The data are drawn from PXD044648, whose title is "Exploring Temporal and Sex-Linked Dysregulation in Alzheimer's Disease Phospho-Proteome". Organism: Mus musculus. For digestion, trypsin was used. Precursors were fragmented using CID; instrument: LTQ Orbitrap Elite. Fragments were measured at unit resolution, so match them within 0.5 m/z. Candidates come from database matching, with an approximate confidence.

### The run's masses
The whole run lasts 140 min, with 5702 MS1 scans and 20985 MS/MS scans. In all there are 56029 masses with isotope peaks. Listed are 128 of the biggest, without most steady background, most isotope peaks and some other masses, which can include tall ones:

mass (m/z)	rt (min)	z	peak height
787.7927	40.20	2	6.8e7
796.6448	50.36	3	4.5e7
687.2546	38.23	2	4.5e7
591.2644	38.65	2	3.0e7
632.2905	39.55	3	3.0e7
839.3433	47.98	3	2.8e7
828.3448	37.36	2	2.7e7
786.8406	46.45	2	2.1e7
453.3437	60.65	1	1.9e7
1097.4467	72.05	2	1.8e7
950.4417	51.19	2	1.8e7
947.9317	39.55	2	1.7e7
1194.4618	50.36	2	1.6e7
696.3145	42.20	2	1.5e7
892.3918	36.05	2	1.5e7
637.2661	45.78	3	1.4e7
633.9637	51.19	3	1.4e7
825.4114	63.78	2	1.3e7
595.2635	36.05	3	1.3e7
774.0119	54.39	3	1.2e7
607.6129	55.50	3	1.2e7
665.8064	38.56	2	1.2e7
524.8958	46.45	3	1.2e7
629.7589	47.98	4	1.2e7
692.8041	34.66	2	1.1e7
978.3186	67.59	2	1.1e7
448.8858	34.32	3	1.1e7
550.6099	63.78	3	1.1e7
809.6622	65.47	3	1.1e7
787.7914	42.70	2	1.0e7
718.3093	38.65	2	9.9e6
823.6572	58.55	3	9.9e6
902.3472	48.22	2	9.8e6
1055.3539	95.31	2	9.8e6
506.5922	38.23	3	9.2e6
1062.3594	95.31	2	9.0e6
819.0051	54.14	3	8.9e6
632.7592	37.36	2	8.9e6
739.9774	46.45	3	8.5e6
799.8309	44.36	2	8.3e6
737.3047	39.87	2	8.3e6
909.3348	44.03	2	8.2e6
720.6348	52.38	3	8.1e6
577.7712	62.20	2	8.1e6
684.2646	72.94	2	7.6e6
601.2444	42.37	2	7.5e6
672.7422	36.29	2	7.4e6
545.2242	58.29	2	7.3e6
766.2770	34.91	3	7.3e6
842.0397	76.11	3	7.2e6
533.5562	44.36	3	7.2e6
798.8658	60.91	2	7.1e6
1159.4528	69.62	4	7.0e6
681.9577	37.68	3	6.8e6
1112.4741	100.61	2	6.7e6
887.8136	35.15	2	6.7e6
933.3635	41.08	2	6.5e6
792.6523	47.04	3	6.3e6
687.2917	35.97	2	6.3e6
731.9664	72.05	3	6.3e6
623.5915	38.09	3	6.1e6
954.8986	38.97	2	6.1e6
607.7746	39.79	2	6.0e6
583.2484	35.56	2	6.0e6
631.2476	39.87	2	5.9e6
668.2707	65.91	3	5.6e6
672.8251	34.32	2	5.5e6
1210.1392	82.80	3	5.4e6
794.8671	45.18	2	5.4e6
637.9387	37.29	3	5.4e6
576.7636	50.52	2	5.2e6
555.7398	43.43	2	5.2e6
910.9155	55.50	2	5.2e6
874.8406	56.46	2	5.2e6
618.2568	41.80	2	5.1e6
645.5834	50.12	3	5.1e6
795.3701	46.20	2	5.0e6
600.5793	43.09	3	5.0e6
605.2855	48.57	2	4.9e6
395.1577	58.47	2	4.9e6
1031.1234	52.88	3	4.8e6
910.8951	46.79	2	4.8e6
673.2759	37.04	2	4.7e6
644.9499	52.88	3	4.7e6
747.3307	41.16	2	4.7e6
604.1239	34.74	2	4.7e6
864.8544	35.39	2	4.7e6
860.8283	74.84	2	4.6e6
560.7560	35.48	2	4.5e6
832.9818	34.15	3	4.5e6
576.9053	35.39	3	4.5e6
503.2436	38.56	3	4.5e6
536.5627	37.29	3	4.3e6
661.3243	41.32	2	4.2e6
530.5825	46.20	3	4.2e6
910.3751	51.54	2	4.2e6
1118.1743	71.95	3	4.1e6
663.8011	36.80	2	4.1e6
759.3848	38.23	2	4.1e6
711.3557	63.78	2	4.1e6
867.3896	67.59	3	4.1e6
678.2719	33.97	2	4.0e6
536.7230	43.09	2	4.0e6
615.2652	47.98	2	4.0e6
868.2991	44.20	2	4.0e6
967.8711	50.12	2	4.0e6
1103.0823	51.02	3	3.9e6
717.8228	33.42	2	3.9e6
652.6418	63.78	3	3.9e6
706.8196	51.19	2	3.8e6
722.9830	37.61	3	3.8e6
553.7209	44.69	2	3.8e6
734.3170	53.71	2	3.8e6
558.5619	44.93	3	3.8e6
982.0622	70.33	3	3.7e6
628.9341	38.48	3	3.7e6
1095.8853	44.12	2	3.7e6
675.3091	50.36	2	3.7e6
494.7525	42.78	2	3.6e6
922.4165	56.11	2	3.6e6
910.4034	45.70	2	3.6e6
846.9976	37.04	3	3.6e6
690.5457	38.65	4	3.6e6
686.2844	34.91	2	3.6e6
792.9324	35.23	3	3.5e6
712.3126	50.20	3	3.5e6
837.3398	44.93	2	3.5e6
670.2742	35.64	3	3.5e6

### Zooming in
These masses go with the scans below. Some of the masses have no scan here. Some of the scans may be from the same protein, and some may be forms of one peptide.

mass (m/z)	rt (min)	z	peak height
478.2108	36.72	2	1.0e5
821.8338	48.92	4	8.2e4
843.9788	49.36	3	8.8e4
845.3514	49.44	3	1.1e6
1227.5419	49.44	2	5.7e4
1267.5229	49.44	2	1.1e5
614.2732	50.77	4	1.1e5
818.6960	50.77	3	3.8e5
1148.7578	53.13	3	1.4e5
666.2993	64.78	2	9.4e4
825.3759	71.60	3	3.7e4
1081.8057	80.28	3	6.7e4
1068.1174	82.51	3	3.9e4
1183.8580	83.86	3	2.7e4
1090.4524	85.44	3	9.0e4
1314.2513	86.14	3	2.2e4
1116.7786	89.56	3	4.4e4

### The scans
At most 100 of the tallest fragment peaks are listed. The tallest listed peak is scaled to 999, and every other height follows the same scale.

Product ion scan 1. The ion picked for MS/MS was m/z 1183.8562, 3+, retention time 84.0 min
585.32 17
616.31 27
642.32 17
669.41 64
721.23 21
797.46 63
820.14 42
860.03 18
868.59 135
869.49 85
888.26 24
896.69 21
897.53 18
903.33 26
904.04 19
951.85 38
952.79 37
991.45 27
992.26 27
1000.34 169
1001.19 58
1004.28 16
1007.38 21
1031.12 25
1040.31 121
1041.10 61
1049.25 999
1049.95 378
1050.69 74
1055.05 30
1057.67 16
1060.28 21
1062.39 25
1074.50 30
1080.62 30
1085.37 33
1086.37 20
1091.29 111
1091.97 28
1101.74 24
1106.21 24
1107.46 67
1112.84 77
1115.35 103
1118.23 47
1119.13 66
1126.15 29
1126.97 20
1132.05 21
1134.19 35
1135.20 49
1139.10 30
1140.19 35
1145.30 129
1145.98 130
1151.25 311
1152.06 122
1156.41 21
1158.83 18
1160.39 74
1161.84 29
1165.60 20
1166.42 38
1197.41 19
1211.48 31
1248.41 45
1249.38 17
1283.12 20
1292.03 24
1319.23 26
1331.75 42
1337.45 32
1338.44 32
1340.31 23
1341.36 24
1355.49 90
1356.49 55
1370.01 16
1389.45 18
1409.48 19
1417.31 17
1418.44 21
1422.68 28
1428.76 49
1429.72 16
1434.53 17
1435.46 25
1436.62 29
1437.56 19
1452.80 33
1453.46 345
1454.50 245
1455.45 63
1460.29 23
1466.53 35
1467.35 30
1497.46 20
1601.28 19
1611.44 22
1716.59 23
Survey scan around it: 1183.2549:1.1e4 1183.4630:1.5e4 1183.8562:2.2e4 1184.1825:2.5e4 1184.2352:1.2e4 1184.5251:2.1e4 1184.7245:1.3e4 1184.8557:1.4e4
Ranking:
* LSEEGQEDS(ph)GPEDPPS(ph)PPTGTLTTAVQPFHLR 0.90
* LS(ph)EEGQEDSGPEDPPS(ph)PPTGTLTTAVQPFHLR 0.05
Source protein: U5 small nuclear ribonucleoprotein TSSC4 (Tssc4, Q9JHE7)
Annotation for the leading candidate:
ion	m/z
y5	669.41
y6	797.46
y16++	868.59
y19-H3PO4++ or y18++	1000.34
y19-H2O++	1040.31
y19++	1049.25
y9-H2O	1050.69
parent-H3PO4+++	1151.25
y24++	1331.75
y25-H3PO4++	1340.31
b13-H3PO4	1355.49
b13-H3PO4 iso1	1356.49
b13-H2O	1435.46
b13	1453.46
b13 iso1	1454.50
b16-H3PO4	1716.59

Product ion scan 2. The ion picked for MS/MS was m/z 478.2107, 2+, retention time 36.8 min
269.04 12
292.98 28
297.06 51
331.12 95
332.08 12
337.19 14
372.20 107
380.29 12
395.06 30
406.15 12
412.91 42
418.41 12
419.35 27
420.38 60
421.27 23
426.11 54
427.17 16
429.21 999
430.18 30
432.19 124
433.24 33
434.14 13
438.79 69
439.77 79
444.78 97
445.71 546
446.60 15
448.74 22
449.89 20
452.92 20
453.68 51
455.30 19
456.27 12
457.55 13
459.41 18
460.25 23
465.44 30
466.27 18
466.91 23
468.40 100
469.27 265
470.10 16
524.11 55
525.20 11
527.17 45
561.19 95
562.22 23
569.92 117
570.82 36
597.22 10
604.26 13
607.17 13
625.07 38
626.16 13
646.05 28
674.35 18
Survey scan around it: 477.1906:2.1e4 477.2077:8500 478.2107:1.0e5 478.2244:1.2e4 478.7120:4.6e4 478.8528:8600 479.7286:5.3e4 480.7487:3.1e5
Ranking:
* GGS(ph)LETPSK 0.99
Source protein: Immunoglobulin-like domain-containing receptor 2 (Ildr2, B5TVM2)
Annotation:
ion	m/z
b4-H3PO4	297.06
y3	331.12
y7-H3PO4++	372.20
b4	395.06
b5-H3PO4	426.11
b5-H3PO4 iso1	427.17
parent-H3PO4++	429.21
y4	432.19
y4 iso1	433.24
parent-H2O++	469.27
b5	524.11
b5 iso1	525.20
b6-H3PO4	527.17
y5	561.19
y5 iso1	562.22
b6	625.07
b6 iso1	626.16

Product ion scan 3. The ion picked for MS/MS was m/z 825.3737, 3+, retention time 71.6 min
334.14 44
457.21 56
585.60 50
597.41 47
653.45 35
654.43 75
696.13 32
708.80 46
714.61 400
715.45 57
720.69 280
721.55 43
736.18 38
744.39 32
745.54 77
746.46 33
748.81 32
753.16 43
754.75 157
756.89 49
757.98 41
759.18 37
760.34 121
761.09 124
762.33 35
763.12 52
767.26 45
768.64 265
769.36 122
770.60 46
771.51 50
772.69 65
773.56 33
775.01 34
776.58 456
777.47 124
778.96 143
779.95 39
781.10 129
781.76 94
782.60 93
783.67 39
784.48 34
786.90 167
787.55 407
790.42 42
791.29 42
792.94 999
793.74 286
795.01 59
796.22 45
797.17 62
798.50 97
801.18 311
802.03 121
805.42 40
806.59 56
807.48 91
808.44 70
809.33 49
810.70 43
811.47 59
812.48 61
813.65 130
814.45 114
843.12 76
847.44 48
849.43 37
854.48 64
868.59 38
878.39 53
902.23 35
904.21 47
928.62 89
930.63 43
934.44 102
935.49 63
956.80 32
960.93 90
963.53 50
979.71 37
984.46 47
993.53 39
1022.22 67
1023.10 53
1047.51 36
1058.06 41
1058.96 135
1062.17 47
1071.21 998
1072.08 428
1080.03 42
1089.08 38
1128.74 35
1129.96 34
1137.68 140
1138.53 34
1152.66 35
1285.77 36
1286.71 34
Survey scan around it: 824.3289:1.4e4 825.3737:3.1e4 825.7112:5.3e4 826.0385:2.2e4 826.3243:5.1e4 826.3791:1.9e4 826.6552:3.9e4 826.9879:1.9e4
Ranking:
* GLYPGSSKPS(ph)PIYISSYSS(ph)PAR 0.60
* GLYPGSSKPS(ph)PIYISSYS(ph)SPAR 0.25
Source protein: Plakophilin-4 (Pkp4, Q68FH0)
Annotation for the leading candidate:
ion	m/z
b3	334.14
b13++ or y19+++	714.61
y6	760.34
b8	790.42
parent-H3PO4+++	792.94
y7	847.44
y8	934.44
y8 iso1	935.49
y9	1047.51
y19++	1071.21

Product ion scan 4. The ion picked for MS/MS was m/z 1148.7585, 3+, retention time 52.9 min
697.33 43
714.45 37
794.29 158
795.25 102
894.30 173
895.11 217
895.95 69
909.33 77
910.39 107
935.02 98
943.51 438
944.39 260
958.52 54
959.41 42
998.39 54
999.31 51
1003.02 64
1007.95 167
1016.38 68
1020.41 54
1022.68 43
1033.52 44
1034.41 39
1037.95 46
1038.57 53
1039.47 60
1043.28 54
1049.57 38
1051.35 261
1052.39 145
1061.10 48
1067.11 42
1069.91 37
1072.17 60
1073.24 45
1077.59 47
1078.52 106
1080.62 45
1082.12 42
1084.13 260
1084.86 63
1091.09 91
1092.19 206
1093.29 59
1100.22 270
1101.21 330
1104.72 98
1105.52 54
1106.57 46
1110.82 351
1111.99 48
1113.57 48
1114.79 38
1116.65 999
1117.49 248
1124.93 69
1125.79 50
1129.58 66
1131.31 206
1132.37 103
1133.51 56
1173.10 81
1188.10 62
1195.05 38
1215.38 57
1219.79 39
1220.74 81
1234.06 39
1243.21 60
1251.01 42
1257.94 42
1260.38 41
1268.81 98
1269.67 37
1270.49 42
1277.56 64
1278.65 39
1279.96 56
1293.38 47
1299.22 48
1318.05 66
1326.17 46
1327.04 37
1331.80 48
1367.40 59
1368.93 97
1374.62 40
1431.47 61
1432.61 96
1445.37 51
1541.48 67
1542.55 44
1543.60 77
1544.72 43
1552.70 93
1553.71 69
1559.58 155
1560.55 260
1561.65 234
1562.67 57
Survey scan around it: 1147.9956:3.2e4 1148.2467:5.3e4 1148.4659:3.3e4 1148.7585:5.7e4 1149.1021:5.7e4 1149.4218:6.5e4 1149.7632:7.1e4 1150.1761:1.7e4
Ranking:
* ELVGDTGSQEGDNEQPS(ph)GS(ph)ETEEDPSAS(ph)PQK 0.55
* ELVGDTGSQEGDNEQPS(ph)GSET(ph)EEDPSAS(ph)PQK 0.20
* ELVGDTGSQEGDNEQPSGS(ph)ET(ph)EEDPSAS(ph)PQK 0.15
Source protein: Small integral membrane protein 13 (Smim13, E9Q942)
Annotation for the leading candidate:
ion	m/z
y6	697.33
y7	794.29
y7 iso1	795.25
y16-H3PO4++	894.30
y15++	895.11
y8	909.33
y16++	943.51
b10	1016.38
b26-H3PO4++	1368.93
b14	1431.47
b15	1559.58

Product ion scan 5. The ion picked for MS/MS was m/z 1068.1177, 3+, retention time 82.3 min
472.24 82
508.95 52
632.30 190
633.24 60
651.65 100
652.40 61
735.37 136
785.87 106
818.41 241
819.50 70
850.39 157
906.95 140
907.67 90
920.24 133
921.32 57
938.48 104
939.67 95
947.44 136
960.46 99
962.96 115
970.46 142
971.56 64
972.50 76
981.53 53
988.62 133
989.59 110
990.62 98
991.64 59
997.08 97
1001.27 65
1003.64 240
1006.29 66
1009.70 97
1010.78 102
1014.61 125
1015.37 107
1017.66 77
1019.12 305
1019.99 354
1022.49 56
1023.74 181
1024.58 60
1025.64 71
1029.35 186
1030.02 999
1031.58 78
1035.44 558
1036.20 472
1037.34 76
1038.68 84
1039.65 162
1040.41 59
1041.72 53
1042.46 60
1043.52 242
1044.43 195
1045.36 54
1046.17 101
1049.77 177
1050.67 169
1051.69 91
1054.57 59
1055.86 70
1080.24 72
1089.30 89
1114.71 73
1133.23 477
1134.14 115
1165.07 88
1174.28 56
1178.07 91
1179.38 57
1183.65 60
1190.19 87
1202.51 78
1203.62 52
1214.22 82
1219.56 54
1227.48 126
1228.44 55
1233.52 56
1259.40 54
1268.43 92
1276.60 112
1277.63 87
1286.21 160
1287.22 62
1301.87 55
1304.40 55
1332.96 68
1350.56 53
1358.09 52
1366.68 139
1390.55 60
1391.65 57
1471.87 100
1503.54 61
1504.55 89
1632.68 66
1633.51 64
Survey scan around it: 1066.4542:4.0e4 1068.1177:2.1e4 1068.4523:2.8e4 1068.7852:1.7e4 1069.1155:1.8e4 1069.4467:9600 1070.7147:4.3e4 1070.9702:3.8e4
Ranking:
* ISSESFSSLSSDYLETS(ph)PEEEGEC(cam)PLSR 0.90
* ISSESFSSLSSDYLET(ph)SPEEEGEC(cam)PLSR 0.05
Source protein: Guanylate cyclase soluble subunit alpha-2 (Gucy1a2, F8VQK3)
Annotation for the leading candidate:
ion	m/z
y4	472.24
y5	632.30
y12++	735.37
y13++	785.87
y7	818.41
y7 iso1	819.50
y14++	850.39
y15++	906.95
b9	938.48
y8	947.44
y16++	988.62
y17-H3PO4++	997.08
b10	1025.64
parent-H3PO4+++	1035.44
y17++	1046.17
y18++	1089.30
y19++	1133.23
b12	1227.48
b12 iso1	1228.44
y22++	1276.60
b23++	1286.21
b13	1390.55
b13 iso1	1391.65
b15	1632.68
b15 iso1	1633.51

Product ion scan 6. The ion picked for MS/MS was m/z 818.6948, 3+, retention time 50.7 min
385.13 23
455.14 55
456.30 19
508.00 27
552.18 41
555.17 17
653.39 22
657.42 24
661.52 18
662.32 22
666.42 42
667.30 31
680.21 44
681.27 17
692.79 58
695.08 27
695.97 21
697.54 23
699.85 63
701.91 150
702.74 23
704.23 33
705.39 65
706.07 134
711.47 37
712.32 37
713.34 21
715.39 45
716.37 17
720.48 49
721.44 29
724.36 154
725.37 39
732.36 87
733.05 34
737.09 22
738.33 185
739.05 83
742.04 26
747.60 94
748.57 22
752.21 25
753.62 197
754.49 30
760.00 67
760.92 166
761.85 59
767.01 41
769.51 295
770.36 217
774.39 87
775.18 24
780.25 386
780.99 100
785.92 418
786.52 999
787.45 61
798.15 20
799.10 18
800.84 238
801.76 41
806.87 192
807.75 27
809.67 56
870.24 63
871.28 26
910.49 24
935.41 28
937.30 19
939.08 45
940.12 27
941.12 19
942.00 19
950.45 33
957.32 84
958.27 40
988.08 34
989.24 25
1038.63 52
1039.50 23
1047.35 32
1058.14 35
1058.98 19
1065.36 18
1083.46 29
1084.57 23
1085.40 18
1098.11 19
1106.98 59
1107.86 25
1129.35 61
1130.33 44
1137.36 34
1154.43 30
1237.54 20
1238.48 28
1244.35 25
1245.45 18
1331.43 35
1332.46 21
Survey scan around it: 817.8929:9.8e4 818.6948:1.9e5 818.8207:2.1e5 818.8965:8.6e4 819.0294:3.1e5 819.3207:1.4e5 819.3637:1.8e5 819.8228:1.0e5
Ranking:
* LQHTGPADDGATRS(ph)PSIDS(ph)IQK 0.50
* LQHTGPADDGATRSPS(ph)IDS(ph)IQK 0.30
* LQHTGPADDGAT(ph)RSPSIDS(ph)IQK 0.05
Source protein: Plakophilin-4 (Pkp4, Q68FH0)
Annotation for the leading candidate:
ion	m/z
b7	705.39
y20+++	738.33
y21+++	780.99
parent-H3PO4+++	786.52
b9	935.41
y18++	988.08
y19++	1038.63
y20++	1106.98

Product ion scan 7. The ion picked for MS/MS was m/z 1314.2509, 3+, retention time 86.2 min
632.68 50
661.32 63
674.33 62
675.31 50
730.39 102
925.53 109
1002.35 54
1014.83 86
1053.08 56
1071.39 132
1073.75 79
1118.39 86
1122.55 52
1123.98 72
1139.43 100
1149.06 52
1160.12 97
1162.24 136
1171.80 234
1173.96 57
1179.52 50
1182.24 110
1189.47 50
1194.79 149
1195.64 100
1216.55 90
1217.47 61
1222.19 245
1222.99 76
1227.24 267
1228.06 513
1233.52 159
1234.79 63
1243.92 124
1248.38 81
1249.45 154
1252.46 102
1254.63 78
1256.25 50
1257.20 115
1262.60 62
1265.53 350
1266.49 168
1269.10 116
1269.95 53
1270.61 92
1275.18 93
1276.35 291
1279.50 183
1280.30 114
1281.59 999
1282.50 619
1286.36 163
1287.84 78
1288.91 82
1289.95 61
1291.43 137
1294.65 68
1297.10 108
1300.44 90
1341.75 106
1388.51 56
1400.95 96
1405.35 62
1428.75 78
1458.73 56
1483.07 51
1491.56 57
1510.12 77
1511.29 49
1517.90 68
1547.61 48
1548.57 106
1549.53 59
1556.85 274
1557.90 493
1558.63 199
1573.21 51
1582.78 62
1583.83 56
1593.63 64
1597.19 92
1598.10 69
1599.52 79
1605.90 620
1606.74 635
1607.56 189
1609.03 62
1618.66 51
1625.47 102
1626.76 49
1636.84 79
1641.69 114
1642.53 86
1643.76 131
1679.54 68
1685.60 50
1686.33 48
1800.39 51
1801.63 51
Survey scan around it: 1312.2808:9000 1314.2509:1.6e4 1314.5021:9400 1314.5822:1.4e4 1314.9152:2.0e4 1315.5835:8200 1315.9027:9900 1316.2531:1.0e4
Ranking:
* FLPDVSAPPPEEPHSDS(ph)EGAGSGAQPHLLS(ph)VPELC(cam)R isolated at M+1 0.30
* FLPDVSAPPPEEPHS(ph)DSEGAGSGAQPHLLS(ph)VPELC(cam)R isolated at M+1 0.25
* FLPDVSAPPPEEPHSDSEGAGS(ph)GAQPHLLS(ph)VPELC(cam)R isolated at M+1 0.15
Source protein: Reticulophagy regulator 2 (Retreg2, Q6NS82), if the peptide is right
Annotation for the leading candidate:
ion	m/z
y5	674.33
b7	730.39
y23-H3PO4++	1233.52
b12	1279.50
parent-H3PO4+++	1281.59
y29++	1605.90
y30++	1641.69

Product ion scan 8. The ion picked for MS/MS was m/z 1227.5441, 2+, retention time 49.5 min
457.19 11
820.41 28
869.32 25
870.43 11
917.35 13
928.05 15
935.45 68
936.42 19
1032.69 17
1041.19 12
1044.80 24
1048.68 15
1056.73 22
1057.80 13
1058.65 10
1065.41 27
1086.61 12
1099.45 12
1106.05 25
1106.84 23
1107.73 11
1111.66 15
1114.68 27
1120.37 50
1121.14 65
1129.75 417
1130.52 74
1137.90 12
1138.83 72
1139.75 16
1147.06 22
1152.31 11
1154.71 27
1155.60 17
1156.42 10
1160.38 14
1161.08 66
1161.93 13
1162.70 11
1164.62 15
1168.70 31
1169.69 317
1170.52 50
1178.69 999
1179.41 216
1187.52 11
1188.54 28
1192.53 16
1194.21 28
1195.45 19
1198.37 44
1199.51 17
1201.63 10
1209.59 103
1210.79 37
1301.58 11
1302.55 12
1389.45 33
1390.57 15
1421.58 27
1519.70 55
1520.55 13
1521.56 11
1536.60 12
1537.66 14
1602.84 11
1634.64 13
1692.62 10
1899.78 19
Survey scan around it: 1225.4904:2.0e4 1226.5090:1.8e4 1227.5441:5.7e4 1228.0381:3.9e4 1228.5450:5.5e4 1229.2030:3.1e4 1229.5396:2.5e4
Ranking:
* LQHTGPADDGATRS(ph)PSIDS(ph)IQK 0.75
* LQHTGPADDGATRS(ph)PS(ph)IDSIQK 0.10
Source protein: Plakophilin-4 (Pkp4, Q68FH0)
Annotation for the leading candidate:
ion	m/z
b8	820.41
y8-H3PO4	869.32
b9	935.45
b9 iso1	936.42
b21++	1154.71
parent-H3PO4++	1178.69
y10-H3PO4	1192.53
b14-H3PO4	1389.45
b14-H3PO4 iso1	1390.57
y13-H3PO4	1421.58
y13	1519.70
y13 iso1	1520.55

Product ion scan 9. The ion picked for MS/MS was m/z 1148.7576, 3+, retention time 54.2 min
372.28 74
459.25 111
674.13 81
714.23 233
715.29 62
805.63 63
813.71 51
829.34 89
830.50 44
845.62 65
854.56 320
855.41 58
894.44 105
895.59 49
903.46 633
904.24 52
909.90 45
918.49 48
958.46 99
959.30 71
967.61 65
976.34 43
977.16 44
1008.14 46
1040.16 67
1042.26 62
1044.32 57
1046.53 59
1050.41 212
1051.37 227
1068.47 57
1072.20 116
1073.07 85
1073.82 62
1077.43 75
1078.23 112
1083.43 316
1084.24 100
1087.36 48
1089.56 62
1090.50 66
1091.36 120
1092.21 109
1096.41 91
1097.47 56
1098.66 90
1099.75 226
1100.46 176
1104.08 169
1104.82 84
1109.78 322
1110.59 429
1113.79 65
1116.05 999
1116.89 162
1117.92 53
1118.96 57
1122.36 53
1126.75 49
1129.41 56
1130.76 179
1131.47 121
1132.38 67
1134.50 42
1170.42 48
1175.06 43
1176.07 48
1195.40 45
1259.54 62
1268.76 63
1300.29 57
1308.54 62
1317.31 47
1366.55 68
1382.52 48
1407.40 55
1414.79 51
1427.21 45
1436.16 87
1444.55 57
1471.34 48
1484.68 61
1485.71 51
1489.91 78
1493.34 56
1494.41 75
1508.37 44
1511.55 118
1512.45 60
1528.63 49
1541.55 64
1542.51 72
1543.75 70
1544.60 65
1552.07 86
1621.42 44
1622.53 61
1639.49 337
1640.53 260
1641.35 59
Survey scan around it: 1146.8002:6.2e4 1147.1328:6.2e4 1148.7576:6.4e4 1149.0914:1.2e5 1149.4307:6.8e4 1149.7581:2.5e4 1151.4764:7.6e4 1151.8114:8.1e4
Ranking:
* ELVGDTGS(ph)QEGDNEQPS(ph)GS(ph)ETEEDPSASPQK 0.40
* ELVGDTGS(ph)QEGDNEQPS(ph)GSET(ph)EEDPSASPQK 0.15
* ELVGDTGS(ph)QEGDNEQPSGS(ph)ET(ph)EEDPSASPQK 0.15
* ELVGDT(ph)GSQEGDNEQPS(ph)GS(ph)ETEEDPSASPQK 0.15
Source protein: Small integral membrane protein 13 (Smim13, E9Q942)
Annotation for the leading candidate:
ion	m/z
y3	372.28
y4	459.25
y7	714.23
y7 iso1	715.29
y8	829.34
y8 iso1	830.50
y15++ or y16-H3PO4++	854.56
y16-H2O++	894.44
y16++ or b17-H3PO4++	903.46
y17-H3PO4++	918.49
y9	958.46
y9 iso1	959.30
b10-H2O	1078.23
y10	1087.36
b10	1096.41
parent-H3PO4+++	1116.05
b21-H3PO4++	1130.76
y21++	1175.06
b23-H3PO4++	1259.54
b23++	1308.54
b13	1382.52
b27-H3PO4++	1444.55
b14	1511.55
b14 iso1	1512.45
y28++	1552.07
b15	1639.49
b15 iso1	1640.53

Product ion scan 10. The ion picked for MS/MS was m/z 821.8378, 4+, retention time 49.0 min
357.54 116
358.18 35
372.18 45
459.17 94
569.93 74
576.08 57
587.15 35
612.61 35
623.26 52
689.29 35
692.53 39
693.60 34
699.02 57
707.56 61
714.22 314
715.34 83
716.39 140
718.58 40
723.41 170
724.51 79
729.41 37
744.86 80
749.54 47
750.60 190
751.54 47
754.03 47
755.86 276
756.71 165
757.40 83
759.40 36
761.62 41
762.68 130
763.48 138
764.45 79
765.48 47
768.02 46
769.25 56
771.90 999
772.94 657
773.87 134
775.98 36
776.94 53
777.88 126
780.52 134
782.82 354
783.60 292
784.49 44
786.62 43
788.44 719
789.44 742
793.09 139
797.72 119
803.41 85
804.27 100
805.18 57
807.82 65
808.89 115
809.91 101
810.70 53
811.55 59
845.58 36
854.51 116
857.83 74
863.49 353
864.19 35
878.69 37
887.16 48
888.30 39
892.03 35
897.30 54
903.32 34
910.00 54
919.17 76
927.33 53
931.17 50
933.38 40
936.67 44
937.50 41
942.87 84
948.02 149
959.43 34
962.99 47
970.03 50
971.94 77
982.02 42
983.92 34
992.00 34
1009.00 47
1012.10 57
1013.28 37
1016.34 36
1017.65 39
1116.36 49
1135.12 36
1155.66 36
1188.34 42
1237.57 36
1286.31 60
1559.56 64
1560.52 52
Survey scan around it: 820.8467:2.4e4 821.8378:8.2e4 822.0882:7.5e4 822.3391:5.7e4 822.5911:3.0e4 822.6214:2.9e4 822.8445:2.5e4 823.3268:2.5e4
Ranking:
* ELVGDTGSQEGDNEQPSGSET(ph)EEDPSASPQK 0.60
* ELVGDTGSQEGDNEQPSGS(ph)ETEEDPSASPQK 0.10
* ELVGDTGSQEGDNEQPS(ph)GSETEEDPSASPQK 0.10
* ELVGDTGSQEGDNEQPSGSETEEDPS(ph)ASPQK 0.05
Source protein: Small integral membrane protein 13 (Smim13, E9Q942)
Annotation for the leading candidate:
ion	m/z
y3	372.18
y4	459.17
y7	714.22
y7 iso1	715.34
b14++	716.39
b8	759.40
b15++	780.52
parent-H3PO4++++	797.72
y16-H2O++	854.51
y16++	863.49
y17++	927.33
y18-H3PO4++	942.87
y18++	992.00
b10	1016.34
y21++	1135.12
b15	1559.56
b15 iso1	1560.52

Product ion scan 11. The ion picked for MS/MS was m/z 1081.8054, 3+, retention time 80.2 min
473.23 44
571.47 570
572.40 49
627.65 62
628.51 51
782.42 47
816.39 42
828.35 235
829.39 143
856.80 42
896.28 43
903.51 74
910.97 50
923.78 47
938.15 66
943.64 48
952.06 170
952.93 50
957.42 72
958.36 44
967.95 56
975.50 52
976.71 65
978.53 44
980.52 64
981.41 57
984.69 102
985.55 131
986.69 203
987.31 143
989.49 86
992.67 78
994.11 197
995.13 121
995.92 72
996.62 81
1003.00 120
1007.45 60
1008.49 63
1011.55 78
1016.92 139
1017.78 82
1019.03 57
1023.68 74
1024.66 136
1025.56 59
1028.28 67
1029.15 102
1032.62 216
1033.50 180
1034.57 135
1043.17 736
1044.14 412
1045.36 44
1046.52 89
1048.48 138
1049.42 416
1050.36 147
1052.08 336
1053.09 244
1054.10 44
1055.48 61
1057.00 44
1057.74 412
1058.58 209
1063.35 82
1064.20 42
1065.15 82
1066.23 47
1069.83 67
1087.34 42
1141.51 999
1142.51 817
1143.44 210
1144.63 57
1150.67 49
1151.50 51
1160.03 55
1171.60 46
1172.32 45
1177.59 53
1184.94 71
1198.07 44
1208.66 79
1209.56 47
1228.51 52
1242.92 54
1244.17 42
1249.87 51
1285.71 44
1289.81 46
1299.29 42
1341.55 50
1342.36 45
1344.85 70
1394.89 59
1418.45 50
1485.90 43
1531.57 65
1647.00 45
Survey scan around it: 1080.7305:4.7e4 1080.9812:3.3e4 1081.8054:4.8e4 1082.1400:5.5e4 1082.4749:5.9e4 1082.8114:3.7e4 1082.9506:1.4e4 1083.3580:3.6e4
Ranking:
* ATT(ph)PQLTDVS(ph)EDLDQQSLPSEPEEALNR 0.40
* ATTPQLT(ph)DVS(ph)EDLDQQSLPSEPEEALNR 0.15
* ATT(ph)PQLT(ph)DVSEDLDQQSLPSEPEEALNR 0.10
* AT(ph)TPQLTDVS(ph)EDLDQQSLPSEPEEALNR 0.10
Source protein: Reticulophagy regulator 2 (Retreg2, Q6NS82), if the peptide is right
Annotation for the leading candidate:
ion	m/z
y4	473.23
y10++	571.47
y7	828.35
y7 iso1	829.39
b16++	952.06
y8	957.42
y8 iso1	958.36
b9-H2O	989.49
b18-H3PO4++	1003.00
b9	1007.45
b18-H2O++	1043.17
parent-H3PO4+++	1049.42
b18++	1052.08
y10	1141.51
y10 iso1	1142.51
y12	1341.55
y12 iso1	1342.36
b12	1418.45
b13	1531.57

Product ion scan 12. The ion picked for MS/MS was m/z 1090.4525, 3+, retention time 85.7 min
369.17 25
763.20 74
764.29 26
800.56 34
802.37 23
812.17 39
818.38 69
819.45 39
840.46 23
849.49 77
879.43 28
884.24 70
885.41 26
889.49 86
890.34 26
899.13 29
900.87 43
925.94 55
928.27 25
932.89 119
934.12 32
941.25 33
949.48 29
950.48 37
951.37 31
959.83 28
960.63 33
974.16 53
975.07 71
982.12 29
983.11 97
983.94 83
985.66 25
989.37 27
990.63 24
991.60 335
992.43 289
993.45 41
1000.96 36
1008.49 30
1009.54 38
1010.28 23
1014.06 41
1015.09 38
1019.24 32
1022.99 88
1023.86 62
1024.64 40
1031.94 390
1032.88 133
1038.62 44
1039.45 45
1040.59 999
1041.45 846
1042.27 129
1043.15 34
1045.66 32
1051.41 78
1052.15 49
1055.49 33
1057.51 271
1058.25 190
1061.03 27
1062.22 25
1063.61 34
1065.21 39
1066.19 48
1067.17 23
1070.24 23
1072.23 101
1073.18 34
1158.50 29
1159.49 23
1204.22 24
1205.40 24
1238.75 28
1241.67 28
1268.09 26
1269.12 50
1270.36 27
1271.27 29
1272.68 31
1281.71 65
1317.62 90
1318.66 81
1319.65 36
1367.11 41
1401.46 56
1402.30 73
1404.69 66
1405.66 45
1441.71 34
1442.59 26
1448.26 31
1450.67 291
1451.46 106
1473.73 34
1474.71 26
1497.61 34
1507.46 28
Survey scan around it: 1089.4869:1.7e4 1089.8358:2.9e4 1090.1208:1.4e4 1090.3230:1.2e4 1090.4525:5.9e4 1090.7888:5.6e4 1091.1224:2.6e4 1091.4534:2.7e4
Ranking:
* AALIPAGLSDGQFYS(ph)PPESEAGS(ph)EEEAEEK isolated at M+1 0.80
* AALIPAGLSDGQFYS(ph)PPES(ph)EAGSEEEAEEK isolated at M+1 0.05
Source protein: STARD3 N-terminal-like protein (Stard3nl, Q9DCI3)
Annotation for the leading candidate:
ion	m/z
b4	369.17
y16++	932.89
y9-H3PO4	989.37
b19++	991.60
parent-H3PO4+++	1057.51
y10	1158.50
y10 iso1	1159.49
b13	1241.67
y24-H3PO4++	1317.62
b14	1404.69
y26++	1450.67
b15-H3PO4	1473.73
b15-H3PO4 iso1	1474.71

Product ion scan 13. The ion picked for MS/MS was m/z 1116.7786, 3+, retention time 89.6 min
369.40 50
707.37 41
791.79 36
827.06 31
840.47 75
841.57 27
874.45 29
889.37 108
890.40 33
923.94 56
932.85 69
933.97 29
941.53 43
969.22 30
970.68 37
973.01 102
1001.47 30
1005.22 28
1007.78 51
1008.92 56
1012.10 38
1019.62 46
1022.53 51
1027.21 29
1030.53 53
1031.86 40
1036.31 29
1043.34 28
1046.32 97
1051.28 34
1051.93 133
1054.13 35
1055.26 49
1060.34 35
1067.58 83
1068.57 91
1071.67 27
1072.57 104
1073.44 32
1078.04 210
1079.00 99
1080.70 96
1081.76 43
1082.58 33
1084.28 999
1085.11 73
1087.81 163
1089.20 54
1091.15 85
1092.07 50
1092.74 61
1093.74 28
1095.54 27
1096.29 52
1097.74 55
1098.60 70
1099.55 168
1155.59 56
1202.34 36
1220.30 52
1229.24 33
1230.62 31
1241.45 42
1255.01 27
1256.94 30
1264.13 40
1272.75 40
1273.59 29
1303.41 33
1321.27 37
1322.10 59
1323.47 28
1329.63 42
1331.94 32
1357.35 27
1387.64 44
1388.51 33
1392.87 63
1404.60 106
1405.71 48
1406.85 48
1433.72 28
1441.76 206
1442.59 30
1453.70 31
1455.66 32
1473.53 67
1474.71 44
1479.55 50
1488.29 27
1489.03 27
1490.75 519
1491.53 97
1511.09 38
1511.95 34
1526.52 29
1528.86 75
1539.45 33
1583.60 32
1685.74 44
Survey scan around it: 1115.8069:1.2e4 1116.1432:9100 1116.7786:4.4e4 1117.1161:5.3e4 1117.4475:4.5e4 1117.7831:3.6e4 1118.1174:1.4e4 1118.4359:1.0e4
Ranking:
* AALIPAGLSDGQFYS(ph)PPES(ph)EAGS(ph)EEEAEEK 0.95
Source protein: STARD3 N-terminal-like protein (Stard3nl, Q9DCI3)
Annotation:
ion	m/z
b8	707.37
y15++	889.37
y16-H3PO4++	923.94
y16++	973.01
y10-H3PO4	1060.34
parent-H3PO4+++	1084.28
b14	1404.60
b14 iso1	1405.71
y26-H3PO4++ or y25++	1441.76
y26++	1490.75
y13	1583.60

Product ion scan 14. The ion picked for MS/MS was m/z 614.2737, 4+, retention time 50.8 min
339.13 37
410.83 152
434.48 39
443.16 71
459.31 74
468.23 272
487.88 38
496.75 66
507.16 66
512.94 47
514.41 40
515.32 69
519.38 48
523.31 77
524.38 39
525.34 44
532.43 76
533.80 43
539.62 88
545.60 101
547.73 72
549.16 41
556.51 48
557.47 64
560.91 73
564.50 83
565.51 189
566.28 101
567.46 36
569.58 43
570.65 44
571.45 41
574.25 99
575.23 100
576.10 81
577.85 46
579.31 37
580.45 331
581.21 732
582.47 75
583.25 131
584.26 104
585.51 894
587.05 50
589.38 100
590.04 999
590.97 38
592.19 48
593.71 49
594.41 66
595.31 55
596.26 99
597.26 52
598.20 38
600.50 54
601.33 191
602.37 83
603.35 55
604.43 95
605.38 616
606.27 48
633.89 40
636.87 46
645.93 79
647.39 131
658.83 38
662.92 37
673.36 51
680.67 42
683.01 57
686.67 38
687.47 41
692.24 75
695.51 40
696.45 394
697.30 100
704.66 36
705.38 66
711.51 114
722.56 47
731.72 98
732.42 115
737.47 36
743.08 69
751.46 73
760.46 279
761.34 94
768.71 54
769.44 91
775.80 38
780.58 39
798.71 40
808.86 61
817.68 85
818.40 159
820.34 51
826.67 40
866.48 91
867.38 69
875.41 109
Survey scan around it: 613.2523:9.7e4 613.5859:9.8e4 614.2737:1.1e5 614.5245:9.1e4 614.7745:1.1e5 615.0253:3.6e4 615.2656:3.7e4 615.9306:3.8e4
Ranking:
* LQHTGPADDGATRS(ph)PS(ph)IDSIQK 0.55
* LQHTGPADDGATRS(ph)PSIDS(ph)IQK 0.25
* LQHTGPADDGATRSPS(ph)IDS(ph)IQK 0.10
* LQHTGPADDGAT(ph)RS(ph)PSIDSIQK 0.05
Source protein: Plakophilin-4 (Pkp4, Q68FH0)
Annotation for the leading candidate:
ion	m/z
b8++	410.83
b9++	468.23
parent-H3PO4++++	590.04
y11-H3PO4++	647.39
y11++	696.45
b7	705.38
y13-H3PO4++	711.51
y12++	731.72
y13++	760.46
b8	820.34
y15++	875.41

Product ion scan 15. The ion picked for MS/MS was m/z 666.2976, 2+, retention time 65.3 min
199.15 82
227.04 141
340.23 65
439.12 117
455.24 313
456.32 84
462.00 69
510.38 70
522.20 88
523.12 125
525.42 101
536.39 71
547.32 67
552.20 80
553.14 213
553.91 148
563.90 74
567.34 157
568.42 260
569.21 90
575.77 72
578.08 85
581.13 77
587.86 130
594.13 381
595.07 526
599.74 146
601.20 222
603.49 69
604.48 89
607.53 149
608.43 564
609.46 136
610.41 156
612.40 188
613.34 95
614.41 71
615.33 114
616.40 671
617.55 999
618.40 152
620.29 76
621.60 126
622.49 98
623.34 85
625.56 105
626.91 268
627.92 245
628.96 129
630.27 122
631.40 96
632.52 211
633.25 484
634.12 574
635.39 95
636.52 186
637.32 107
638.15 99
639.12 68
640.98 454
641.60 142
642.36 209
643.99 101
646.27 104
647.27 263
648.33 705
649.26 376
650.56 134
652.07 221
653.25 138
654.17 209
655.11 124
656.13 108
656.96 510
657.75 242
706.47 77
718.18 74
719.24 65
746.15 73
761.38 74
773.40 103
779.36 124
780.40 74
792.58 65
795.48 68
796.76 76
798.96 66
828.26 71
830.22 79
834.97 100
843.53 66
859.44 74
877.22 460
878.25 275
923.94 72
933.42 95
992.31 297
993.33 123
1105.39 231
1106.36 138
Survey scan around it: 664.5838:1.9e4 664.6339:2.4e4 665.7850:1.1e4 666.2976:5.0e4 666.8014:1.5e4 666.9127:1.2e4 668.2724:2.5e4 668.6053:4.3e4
Ranking:
* LLLDPSS(ph)T(ph)PTK 0.55
* LLLDPS(ph)ST(ph)PTK 0.15
* LLLDPSST(ph)PT(ph)K 0.10
* LLLDPSS(ph)TPT(ph)K 0.10
Source protein: Ragulator complex protein LAMTOR1 (Lamtor1, Q9CQ22)
Annotation for the leading candidate:
ion	m/z
a2	199.15
b2	227.04
b3	340.23
y7++	439.12
b4	455.24
b4 iso1	456.32
b5	552.20
y9++	553.14
y5-H3PO4	595.07
parent-H3PO4++	617.55
parent-H2O++	656.96
y7-H3PO4	779.36
y7	877.22
y7 iso1	878.25
y8	992.31
y8 iso1	993.33
y9	1105.39
y9 iso1	1106.36

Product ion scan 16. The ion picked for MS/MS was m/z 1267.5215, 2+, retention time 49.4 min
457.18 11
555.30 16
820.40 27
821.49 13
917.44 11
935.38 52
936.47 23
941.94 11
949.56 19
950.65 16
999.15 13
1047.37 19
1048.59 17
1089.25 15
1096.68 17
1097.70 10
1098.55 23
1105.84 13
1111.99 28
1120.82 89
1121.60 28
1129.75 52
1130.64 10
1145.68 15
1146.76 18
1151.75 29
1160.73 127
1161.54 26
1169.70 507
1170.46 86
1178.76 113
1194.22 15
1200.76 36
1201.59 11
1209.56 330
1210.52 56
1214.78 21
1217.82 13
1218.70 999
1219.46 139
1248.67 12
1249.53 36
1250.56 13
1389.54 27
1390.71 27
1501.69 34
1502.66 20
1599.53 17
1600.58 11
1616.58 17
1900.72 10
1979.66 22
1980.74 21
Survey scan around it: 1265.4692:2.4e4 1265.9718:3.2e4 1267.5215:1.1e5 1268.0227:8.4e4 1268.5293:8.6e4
Ranking:
* LQHTGPADDGATRS(ph)PS(ph)IDS(ph)IQK 0.85
* LQHTGPADDGAT(ph)RSPS(ph)IDS(ph)IQK 0.05
Source protein: Plakophilin-4 (Pkp4, Q68FH0)
Annotation for the leading candidate:
ion	m/z
y4-H3PO4	457.18
b8	820.40
b8 iso1	821.49
b9	935.38
b9 iso1	936.47
y8-H3PO4	949.56
y8	1047.37
parent-H3PO4++	1218.70
b14-H3PO4	1389.54
b14-H3PO4 iso1	1390.71
y13-H3PO4	1501.69
y13-H3PO4 iso1	1502.66
y14-H3PO4	1616.58

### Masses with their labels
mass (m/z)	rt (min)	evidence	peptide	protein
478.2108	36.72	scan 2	GGS(ph)LETPSK	Ildr2
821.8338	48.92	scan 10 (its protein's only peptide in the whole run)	ELVGDTGSQEGDNEQPSGSET(ph)EEDPSASPQK (site uncertain)	Smim13 (rests on one peptide)
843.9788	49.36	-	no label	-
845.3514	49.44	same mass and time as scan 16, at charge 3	LQHTGPADDGATRS(ph)PS(ph)IDS(ph)IQK (site uncertain)	Pkp4
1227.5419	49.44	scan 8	LQHTGPADDGATRS(ph)PSIDS(ph)IQK (site uncertain)	Pkp4
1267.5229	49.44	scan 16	LQHTGPADDGATRS(ph)PS(ph)IDS(ph)IQK (site uncertain)	Pkp4
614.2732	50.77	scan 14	LQHTGPADDGATRS(ph)PS(ph)IDSIQK (site uncertain)	Pkp4
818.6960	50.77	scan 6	LQHTGPADDGATRS(ph)PSIDS(ph)IQK (site uncertain)	Pkp4
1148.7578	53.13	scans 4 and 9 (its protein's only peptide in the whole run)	ELVGDTGSQEGDNEQPS(ph)GS(ph)ETEEDPSAS(ph)PQK (site uncertain)	Smim13 (rests on one peptide)
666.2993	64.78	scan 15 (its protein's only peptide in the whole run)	LLLDPSS(ph)T(ph)PTK (site uncertain)	Lamtor1 (rests on one peptide)
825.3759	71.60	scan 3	GLYPGSSKPS(ph)PIYISSYSS(ph)PAR (site uncertain)	Pkp4
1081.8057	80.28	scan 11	ATT(ph)PQLTDVS(ph)EDLDQQSLPSEPEEALNR (only a guess)	Retreg2, if the peptide is right
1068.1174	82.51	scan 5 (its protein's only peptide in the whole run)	ISSESFSSLSSDYLETS(ph)PEEEGEC(cam)PLSR (site uncertain)	Gucy1a2 (rests on one peptide)
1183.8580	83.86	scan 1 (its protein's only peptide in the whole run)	LSEEGQEDS(ph)GPEDPPS(ph)PPTGTLTTAVQPFHLR (site uncertain)	Tssc4 (rests on one peptide)
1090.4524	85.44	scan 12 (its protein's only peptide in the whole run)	AALIPAGLSDGQFYS(ph)PPESEAGS(ph)EEEAEEK isolated at M+1 (site uncertain)	Stard3nl (rests on one peptide)
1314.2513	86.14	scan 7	FLPDVSAPPPEEPHSDS(ph)EGAGSGAQPHLLS(ph)VPELC(cam)R isolated at M+1 (only a guess)	Retreg2, if the peptide is right
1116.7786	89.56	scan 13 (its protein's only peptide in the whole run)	AALIPAGLSDGQFYS(ph)PPES(ph)EAGS(ph)EEEAEEK	Stard3nl (rests on one peptide)

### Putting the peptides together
- Scans 3, 6, 8, 14 and 16: 2 peptides of Plakophilin-4 (Pkp4, Q68FH0). These scans cover residues 496-517 and 1081-1102 of its 1190 residues.